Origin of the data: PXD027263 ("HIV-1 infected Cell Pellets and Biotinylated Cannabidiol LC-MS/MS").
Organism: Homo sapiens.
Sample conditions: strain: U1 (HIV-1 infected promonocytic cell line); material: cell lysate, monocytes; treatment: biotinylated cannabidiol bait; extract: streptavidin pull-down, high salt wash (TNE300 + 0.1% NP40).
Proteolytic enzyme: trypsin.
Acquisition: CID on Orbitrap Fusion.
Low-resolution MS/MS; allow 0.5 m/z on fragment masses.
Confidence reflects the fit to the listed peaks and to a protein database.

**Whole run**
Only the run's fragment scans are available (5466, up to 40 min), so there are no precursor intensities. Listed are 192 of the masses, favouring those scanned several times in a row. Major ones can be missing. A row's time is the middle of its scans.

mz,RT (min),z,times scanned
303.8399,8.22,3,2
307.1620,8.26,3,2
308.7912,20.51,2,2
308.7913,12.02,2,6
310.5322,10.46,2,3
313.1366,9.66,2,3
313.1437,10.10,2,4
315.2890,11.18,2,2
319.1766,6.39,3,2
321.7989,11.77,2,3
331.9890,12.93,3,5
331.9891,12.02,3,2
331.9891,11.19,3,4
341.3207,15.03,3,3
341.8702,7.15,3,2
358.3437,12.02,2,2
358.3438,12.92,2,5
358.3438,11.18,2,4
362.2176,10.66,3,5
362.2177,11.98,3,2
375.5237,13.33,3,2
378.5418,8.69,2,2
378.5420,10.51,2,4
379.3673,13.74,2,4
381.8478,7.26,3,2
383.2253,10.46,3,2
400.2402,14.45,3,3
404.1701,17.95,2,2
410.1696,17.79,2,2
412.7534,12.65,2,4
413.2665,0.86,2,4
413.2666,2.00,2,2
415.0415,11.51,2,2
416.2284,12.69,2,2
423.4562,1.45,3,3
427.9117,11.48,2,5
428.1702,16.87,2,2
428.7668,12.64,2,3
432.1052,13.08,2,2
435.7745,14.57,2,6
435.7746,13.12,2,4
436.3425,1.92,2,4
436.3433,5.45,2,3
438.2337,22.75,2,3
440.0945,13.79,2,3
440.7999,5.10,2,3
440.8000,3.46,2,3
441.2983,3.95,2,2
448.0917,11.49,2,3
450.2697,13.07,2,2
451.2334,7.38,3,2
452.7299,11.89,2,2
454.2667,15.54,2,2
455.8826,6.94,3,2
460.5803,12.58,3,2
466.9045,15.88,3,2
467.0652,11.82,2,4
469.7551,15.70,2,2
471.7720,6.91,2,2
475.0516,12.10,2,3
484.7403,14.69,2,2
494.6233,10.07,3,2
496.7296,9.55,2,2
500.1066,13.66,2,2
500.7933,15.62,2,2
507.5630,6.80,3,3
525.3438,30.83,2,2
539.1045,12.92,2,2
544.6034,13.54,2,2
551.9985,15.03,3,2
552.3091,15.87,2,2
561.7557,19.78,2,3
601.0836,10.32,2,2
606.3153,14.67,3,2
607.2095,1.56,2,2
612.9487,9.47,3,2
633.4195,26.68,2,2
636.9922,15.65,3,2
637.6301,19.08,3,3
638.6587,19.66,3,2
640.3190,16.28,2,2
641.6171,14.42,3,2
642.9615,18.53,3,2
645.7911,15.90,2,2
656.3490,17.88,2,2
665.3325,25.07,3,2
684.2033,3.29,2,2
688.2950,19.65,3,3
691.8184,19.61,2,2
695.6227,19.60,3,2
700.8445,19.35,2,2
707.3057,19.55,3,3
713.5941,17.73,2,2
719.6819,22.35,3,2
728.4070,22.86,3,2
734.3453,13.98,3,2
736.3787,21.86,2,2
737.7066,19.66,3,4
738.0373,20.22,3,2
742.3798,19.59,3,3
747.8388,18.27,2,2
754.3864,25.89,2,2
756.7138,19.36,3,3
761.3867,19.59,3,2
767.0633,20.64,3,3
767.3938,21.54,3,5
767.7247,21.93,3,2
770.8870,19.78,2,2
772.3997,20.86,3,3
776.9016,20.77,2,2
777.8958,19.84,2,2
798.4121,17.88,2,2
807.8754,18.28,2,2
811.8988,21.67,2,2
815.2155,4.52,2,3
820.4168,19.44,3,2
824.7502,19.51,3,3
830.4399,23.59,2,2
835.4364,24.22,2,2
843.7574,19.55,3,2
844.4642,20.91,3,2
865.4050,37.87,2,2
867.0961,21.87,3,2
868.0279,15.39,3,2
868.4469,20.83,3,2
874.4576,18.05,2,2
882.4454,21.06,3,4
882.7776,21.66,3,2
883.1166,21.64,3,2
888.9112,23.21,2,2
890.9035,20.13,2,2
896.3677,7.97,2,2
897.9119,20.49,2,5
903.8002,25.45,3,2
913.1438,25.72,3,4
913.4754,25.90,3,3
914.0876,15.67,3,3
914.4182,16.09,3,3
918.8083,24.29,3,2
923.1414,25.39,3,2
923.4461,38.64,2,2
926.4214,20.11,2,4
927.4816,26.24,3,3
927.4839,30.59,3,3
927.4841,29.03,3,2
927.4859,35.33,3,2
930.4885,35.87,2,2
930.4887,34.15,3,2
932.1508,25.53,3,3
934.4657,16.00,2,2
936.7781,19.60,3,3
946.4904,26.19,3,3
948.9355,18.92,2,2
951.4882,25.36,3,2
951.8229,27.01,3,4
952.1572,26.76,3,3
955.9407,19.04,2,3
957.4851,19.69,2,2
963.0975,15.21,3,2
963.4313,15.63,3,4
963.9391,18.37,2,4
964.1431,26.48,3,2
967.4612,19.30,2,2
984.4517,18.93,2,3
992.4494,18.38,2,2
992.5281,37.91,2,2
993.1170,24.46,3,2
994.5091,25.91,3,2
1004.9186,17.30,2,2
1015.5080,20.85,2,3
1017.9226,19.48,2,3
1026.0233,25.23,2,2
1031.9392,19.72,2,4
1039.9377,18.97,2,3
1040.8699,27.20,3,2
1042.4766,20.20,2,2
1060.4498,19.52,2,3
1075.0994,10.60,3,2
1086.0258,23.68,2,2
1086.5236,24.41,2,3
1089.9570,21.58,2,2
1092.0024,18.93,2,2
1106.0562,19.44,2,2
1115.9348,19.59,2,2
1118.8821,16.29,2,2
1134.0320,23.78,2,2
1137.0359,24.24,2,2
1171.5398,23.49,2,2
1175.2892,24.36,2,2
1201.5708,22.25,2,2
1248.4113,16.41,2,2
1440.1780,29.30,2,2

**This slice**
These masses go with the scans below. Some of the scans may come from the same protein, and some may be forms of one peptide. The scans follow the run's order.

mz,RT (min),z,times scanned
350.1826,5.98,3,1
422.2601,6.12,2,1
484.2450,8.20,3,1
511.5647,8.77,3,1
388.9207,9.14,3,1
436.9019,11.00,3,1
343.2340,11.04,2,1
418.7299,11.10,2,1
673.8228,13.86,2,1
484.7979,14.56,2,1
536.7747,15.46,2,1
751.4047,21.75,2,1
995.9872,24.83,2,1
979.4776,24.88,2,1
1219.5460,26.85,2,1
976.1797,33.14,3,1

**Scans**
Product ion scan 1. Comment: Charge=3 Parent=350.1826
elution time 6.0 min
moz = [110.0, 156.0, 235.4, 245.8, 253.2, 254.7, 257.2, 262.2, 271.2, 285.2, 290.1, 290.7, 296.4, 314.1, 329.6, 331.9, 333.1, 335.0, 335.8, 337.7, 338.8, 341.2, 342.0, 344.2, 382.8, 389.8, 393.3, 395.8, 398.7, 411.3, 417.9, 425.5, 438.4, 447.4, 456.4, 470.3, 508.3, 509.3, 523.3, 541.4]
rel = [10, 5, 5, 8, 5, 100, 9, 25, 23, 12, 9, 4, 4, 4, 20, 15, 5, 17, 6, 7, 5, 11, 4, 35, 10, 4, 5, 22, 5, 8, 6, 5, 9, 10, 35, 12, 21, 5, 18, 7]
Best candidate: HFGKAPGTPH, 99%
Protein: Large ribosomal subunit protein eL18 (RPL18, Q07020)
Peaks accounted for:
* 110.0 = imm(H)
* 253.2 = y2
* 254.7 = y5++
* 257.2 = a2
* 262.2 = b5-H2O++
* 271.2 = b5++
* 285.2 = b2
* 344.2 = prec-H2O+++
* 382.8 = y8++
* 393.3 = y4-H2O
* 411.3 = y4
* 438.4 = b9-H2O++
* 447.4 = b9++ or y9-H2O++
* 456.4 = y9++
* 470.3 = b4
* 508.3 = y5
* 509.3 = y5 iso1
* 541.4 = b5

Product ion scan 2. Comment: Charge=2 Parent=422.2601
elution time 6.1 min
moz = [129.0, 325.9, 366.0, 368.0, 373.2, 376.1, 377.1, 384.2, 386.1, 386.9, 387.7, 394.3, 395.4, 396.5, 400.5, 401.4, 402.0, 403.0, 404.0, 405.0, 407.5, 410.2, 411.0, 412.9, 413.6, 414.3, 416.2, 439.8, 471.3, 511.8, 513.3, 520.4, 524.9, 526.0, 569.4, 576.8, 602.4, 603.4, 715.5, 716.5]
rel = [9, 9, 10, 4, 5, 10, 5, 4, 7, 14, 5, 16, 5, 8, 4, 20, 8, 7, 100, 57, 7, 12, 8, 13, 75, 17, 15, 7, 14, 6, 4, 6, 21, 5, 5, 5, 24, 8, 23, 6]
Best candidate: KIMPVQK, 70%
Protein: Small ribosomal subunit protein uS5 (RPS2, P15880), if the peptide is right
Peaks accounted for:
* 129.0 = y1-H2O
* 373.2 = b3
* 413.6 = prec-H2O++
* 471.3 = y4
* 569.4 = b5
* 602.4 = y5
* 603.4 = y5 iso1
* 715.5 = y6
* 716.5 = y6 iso1

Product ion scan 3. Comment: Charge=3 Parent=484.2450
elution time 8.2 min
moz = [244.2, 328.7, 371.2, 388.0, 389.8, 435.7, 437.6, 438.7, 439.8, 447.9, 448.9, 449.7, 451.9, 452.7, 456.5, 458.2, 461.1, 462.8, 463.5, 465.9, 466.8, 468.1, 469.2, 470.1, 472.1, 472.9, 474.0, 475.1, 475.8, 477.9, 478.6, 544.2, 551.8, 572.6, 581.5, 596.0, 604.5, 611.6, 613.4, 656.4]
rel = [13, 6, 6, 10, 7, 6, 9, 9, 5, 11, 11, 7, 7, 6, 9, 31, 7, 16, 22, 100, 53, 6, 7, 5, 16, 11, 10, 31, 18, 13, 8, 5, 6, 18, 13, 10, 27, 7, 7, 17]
Best candidate: M[+15.9949]KNYNKPWEPK, 45%
Protein: ATP synthase F(0) complex subunit 8 (MT-ATP8, P03928), if the peptide is right
Peaks accounted for:
* 244.2 = y2
* 328.7 = y5++
* 478.6 = prec-H2O+++
* 604.5 = b9++
* 656.4 = y5

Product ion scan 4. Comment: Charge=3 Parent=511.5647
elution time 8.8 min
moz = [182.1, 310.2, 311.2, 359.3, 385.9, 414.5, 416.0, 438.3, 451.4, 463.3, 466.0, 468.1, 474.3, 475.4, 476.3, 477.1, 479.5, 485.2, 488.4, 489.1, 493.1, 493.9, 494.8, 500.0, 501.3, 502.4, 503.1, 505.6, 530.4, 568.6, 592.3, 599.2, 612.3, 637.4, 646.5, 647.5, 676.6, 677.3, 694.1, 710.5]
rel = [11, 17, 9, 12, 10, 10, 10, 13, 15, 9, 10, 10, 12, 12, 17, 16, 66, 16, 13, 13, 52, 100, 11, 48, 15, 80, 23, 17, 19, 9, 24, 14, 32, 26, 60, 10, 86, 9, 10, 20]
Best candidate: THSQGGYGSQGYKY, 40%
Protein: Phenylalanine--tRNA ligase alpha subunit (FARSA, Q9Y285), if the peptide is right
Peaks accounted for:
* 182.1 = y1
* 310.2 = y2
* 438.3 = b9++
* 502.4 = b10++
* 530.4 = y4
* 612.3 = b12++
* 676.6 = b13++

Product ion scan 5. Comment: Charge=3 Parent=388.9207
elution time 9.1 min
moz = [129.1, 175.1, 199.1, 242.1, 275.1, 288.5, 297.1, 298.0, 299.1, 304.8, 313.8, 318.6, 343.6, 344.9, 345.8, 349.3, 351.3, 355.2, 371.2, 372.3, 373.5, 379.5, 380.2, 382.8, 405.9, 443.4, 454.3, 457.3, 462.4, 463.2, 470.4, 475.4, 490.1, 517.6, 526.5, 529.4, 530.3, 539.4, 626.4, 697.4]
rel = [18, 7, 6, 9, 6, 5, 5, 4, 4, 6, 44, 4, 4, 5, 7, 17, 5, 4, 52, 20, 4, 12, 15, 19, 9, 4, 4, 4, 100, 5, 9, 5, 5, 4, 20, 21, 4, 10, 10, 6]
Best candidate: IKIIAPPERK, 99%
Protein: Actin, cytoplasmic 1 (ACTB, P60709) (or a close relative)
Peaks accounted for:
* 129.1 = y1-H2O
* 242.1 = b2
* 313.8 = y5++
* 349.3 = y6++
* 355.2 = b3
* 405.9 = y7++
* 462.4 = y8++
* 526.5 = y9++
* 529.4 = y4
* 530.3 = y4 iso1
* 539.4 = b5
* 626.4 = y5
* 697.4 = y6

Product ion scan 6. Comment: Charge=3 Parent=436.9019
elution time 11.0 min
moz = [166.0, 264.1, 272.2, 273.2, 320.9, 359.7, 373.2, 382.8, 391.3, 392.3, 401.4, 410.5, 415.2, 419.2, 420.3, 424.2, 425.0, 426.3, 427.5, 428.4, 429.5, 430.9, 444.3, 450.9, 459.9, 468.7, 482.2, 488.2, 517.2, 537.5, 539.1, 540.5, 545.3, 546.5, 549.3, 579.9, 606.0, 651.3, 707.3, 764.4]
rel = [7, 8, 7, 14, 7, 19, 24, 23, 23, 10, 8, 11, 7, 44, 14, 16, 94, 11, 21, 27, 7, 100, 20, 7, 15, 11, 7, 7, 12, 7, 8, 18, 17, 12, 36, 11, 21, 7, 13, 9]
Best candidate: VDHVAELTATPR, 99%
Protein: Unconventional myosin-Ig (MYO1G, B0I1T2)
Peaks accounted for:
* 272.2 = y2
* 273.2 = y5++
* 320.9 = y6-H2O++
* 373.2 = y3
* 382.8 = b7++
* 424.2 = b8-H2O++
* 430.9 = prec-H2O+++
* 444.3 = y4
* 459.9 = b9-H2O++
* 468.7 = b9++
* 545.3 = y5
* 651.3 = b6
* 764.4 = b7

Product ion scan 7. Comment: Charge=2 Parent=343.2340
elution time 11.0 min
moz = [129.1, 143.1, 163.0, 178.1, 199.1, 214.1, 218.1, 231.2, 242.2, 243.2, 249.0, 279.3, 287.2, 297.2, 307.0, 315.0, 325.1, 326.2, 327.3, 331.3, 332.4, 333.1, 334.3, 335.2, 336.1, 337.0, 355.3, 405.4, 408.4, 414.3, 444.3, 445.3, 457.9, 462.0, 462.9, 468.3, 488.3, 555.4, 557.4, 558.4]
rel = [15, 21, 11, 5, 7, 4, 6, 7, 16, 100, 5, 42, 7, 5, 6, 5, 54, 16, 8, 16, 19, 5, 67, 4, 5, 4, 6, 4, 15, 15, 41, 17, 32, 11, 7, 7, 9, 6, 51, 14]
Best candidate: GAIILAK, 99%
Protein: Small ribosomal subunit protein uS5 (RPS2, P15880)
Peaks accounted for:
* 129.1 = b2
* 214.1 = a3
* 218.1 = y2
* 242.2 = b3
* 279.3 = y5++
* 331.3 = y3
* 334.3 = prec-H2O++
* 355.3 = b4
* 444.3 = y4
* 445.3 = y4 iso1
* 468.3 = b5
* 557.4 = y5
* 558.4 = y5 iso1

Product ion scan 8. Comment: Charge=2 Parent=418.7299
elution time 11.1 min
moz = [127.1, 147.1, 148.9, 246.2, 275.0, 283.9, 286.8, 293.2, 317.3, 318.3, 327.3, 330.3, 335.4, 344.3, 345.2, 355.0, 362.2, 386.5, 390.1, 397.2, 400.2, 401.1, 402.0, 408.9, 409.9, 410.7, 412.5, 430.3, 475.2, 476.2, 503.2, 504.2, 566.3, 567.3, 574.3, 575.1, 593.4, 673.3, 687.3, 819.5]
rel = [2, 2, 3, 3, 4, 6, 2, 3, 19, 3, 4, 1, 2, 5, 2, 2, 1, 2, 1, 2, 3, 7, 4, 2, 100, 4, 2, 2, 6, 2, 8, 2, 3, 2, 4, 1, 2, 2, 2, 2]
Best candidate: QDYIAVK, 99%
Protein: Small ribosomal subunit protein uS7 (RPS5, P46782)
Peaks accounted for:
* 246.2 = y2
* 317.3 = y3
* 409.9 = prec-H2O++
* 503.2 = b4-NH3
* 504.2 = b4-NH3 iso1
* 574.3 = b5-NH3
* 575.1 = b5-NH3 iso1
* 593.4 = y5

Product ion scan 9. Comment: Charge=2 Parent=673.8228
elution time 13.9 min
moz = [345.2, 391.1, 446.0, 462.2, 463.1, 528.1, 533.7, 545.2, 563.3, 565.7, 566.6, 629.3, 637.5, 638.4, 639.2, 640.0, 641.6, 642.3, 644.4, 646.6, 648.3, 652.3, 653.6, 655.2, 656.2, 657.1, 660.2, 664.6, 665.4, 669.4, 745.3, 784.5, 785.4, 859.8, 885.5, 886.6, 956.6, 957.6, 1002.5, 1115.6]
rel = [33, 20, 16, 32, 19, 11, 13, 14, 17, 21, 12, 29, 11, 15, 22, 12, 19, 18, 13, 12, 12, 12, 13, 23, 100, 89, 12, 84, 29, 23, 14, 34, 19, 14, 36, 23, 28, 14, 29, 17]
Best candidate: M[+15.9949]DQATDPNILGR, 99%
Protein: DNA-dependent protein kinase catalytic subunit (PRKDC, P78527)
Peaks accounted for:
* 345.2 = y3
* 391.1 = b3
* 462.2 = b4
* 545.2 = b5-H2O
* 563.3 = b5
* 660.2 = b6-H2O
* 664.6 = prec-H2O++
* 669.4 = y6
* 784.5 = y7
* 785.4 = y7 iso1
* 885.5 = y8
* 886.6 = y8 iso1
* 956.6 = y9
* 957.6 = y9 iso1
* 1002.5 = b9
* 1115.6 = b10

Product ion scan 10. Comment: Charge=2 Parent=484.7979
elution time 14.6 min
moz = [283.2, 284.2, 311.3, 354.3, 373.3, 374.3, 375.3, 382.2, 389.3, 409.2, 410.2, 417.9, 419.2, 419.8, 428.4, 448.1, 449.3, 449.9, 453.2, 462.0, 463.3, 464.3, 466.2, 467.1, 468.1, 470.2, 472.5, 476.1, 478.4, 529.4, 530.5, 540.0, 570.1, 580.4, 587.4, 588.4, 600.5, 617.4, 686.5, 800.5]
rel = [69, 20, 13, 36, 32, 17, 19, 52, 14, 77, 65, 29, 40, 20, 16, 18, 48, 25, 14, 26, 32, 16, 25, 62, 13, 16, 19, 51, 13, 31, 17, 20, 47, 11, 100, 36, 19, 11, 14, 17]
Best candidate: APNVVVTRL, 99%
Protein: Rho GDP-dissociation inhibitor 2 (ARHGDIB, P52566)
Peaks accounted for:
* 283.2 = b3
* 382.2 = b4
* 389.3 = y3
* 449.3 = y8++
* 463.3 = b5-H2O
* 476.1 = prec-H2O++
* 580.4 = b6
* 587.4 = y5
* 588.4 = y5 iso1
* 686.5 = y6
* 800.5 = y7

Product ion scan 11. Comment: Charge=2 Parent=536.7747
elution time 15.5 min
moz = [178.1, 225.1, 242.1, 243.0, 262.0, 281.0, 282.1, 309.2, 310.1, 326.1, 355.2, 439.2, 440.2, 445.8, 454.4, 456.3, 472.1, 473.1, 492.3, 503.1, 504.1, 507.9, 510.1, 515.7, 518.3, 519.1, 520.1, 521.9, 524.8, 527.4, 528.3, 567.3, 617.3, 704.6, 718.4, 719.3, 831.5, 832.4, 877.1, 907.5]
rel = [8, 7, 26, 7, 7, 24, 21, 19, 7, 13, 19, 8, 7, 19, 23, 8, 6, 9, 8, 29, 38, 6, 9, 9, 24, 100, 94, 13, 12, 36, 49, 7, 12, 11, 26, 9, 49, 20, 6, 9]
Best candidate: LQLTGGHEAF, 99%
Protein: Fermitin family homolog 3 (FERMT3, Q86UX7)
Peaks accounted for:
* 225.1 = b2-NH3
* 242.1 = b2
* 309.2 = y6++
* 355.2 = b3
* 439.2 = b4-NH3
* 454.4 = b9++
* 456.3 = b4
* 503.1 = y4
* 528.3 = prec-H2O++
* 617.3 = y6
* 718.4 = y7
* 719.3 = y7 iso1
* 831.5 = y8
* 832.4 = y8 iso1
* 907.5 = b9

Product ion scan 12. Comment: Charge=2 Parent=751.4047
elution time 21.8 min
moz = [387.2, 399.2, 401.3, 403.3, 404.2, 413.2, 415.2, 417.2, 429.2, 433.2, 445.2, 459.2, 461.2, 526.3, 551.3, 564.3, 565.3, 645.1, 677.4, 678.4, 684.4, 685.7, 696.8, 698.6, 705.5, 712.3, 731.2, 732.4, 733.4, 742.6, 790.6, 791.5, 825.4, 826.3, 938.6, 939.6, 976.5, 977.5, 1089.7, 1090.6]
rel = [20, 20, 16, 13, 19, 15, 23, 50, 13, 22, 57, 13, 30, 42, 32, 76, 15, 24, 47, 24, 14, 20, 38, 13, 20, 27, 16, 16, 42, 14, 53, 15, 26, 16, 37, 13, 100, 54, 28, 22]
Best candidate: VNQAIWLLC[+57.0215]TGAR, 99%
Protein: Small ribosomal subunit protein uS7 (RPS5, P46782)
Peaks accounted for:
* 387.2 = y4-NH3
* 404.2 = y4
* 413.2 = b4
* 526.3 = b5
* 564.3 = y5
* 565.3 = y5 iso1
* 645.1 = y11++
* 677.4 = y6
* 678.4 = y6 iso1
* 684.4 = a6
* 712.3 = b6
* 742.6 = prec-H2O++
* 790.6 = y7
* 791.5 = y7 iso1
* 825.4 = b7
* 826.3 = b7 iso1
* 938.6 = b8
* 939.6 = b8 iso1
* 976.5 = y8
* 977.5 = y8 iso1
* 1089.7 = y9
* 1090.6 = y9 iso1

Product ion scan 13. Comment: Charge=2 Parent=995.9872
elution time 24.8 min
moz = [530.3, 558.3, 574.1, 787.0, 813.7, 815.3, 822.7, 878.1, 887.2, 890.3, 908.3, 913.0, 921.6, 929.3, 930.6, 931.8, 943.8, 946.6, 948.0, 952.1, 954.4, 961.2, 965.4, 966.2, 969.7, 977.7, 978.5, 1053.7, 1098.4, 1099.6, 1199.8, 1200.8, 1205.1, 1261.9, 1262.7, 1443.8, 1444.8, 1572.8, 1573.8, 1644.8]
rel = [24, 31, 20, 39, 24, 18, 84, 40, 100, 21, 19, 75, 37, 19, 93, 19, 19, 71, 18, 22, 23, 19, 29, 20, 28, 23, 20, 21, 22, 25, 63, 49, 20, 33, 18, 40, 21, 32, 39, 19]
Best candidate: SLAYLTAATHGLDEEAESL, 99%
Protein: Coatomer subunit alpha (COPA, P53621)
Peaks accounted for:
* 530.3 = y5-H2O or b5-H2O
* 787.0 = b15++
* 822.7 = b16++
* 887.2 = b17++ or y17-H2O++
* 930.6 = b18++
* 943.8 = y18-H2O++
* 1099.6 = y10
* 1199.8 = b12
* 1200.8 = b12 iso1
* 1443.8 = y14 or b14
* 1572.8 = b15

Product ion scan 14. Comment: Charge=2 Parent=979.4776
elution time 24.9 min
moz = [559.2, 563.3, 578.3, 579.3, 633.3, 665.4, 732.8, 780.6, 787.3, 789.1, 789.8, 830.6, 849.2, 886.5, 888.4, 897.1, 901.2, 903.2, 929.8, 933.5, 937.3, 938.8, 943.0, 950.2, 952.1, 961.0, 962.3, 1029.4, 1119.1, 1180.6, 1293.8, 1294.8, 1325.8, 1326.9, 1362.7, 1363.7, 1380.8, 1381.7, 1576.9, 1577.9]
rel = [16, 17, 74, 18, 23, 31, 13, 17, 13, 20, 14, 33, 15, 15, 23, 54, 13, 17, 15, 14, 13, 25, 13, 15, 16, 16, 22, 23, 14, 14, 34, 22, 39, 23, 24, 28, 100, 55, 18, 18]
Best candidate: WFNGQPIHAELSPVTDF, 90%
Protein: Splicing factor U2AF 35 kDa subunit (U2AF1, Q01081)
Peaks accounted for:
* 578.3 = y5
* 579.3 = y5 iso1
* 633.3 = b5
* 665.4 = y6
* 789.1 = b14++
* 886.5 = y16++
* 897.1 = b16++
* 1180.6 = b10
* 1293.8 = b11
* 1294.8 = b11 iso1
* 1325.8 = y12
* 1326.9 = y12 iso1
* 1362.7 = b12-H2O
* 1363.7 = b12-NH3
* 1380.8 = b12
* 1381.7 = b12 iso1
* 1576.9 = b14
* 1577.9 = b14 iso1

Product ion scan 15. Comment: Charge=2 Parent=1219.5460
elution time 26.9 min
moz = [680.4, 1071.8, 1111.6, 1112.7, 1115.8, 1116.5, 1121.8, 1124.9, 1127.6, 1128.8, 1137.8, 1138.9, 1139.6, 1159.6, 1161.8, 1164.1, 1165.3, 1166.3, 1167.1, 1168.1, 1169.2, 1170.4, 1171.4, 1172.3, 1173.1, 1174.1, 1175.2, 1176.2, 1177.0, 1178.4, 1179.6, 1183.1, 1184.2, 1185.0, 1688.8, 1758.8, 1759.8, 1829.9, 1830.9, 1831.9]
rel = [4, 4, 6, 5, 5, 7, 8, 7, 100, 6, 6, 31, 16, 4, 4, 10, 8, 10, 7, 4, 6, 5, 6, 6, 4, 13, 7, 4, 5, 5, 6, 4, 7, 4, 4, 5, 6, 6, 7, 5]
Best candidate: LC[+57.0215]YVALDFEQEM[+15.9949]ATAASSSSLE, 60%
Protein: Actin, cytoplasmic 1 (ACTB, P60709) (or a close relative), if the peptide is right
Peaks accounted for:
* 680.4 = y7
* 1111.6 = b9
* 1112.7 = b9 iso1
* 1758.8 = b15
* 1759.8 = b15 iso1
* 1829.9 = b16
* 1830.9 = b16 iso1

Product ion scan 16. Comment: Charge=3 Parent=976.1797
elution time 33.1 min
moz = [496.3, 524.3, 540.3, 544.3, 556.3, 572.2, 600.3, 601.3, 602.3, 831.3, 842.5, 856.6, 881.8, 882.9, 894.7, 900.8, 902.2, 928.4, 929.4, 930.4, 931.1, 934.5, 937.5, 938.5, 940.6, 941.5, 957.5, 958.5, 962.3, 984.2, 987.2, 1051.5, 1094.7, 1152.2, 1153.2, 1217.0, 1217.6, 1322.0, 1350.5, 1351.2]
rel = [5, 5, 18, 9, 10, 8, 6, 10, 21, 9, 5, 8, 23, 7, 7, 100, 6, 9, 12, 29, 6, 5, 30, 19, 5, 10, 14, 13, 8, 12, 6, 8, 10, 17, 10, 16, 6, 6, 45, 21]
Best candidate: IIGPLEDSELFNQ[+0.9840]DDFHLLENIILK, 30%; alternatively IIGPLEDSELFNQDDFHLLENIILK selected as M+1, 25%; alternatively IIGPLEDSELFN[+0.9840]QDDFHLLENIILK, 20%; alternatively IIGPLEDSELFNQDDFHLLEN[+0.9840]IILK, 10%
Protein: UDP-glucose:glycoprotein glucosyltransferase 1 (UGGT1, Q9NYU2)
Peaks accounted for (top candidate):
* 600.3 = y5
* 842.5 = y7
* 881.8 = y22+++
* 900.8 = y23+++
* 930.4 = y15++
* 937.5 = y8-H2O or b9-NH3
* 1051.5 = y17++
* 1217.0 = y20++
* 1322.0 = y22++
* 1350.5 = y23++

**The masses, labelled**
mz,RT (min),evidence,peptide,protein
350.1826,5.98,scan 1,HFGKAPGTPH,RPL18
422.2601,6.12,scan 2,KIMPVQK (uncertain),"RPS2, if the peptide is right"
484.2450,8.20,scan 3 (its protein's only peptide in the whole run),M[+15.9949]KNYNKPWEPK (only a guess),"MT-ATP8, if the peptide is right (rests on one peptide)"
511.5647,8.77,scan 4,THSQGGYGSQGYKY (only a guess),"FARSA, if the peptide is right"
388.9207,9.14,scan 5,IKIIAPPERK,ACTB (or a close relative)
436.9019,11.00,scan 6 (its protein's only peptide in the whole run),VDHVAELTATPR,MYO1G (rests on one peptide)
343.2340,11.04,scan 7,GAIILAK,RPS2
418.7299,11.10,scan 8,QDYIAVK,RPS5
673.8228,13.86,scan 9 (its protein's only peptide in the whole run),M[+15.9949]DQATDPNILGR,PRKDC (rests on one peptide)
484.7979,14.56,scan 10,APNVVVTRL,ARHGDIB
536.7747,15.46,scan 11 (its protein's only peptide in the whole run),LQLTGGHEAF,FERMT3 (rests on one peptide)
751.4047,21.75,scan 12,VNQAIWLLC[+57.0215]TGAR,RPS5
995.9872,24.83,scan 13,SLAYLTAATHGLDEEAESL,COPA
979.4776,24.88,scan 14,WFNGQPIHAELSPVTDF,U2AF1
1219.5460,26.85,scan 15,LC[+57.0215]YVALDFEQEM[+15.9949]ATAASSSSLE (uncertain),"ACTB (or a close relative), if the peptide is right"
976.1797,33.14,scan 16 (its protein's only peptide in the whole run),IIGPLEDSELFNQ[+0.9840]DDFHLLENIILK (modification uncertain),UGGT1 (rests on one peptide)

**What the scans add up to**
- Scans 8 and 12: 2 peptides of Small ribosomal subunit protein uS7 (RPS5, P46782). These scans cover residues 36-42 and 147-159 of its 204 residues.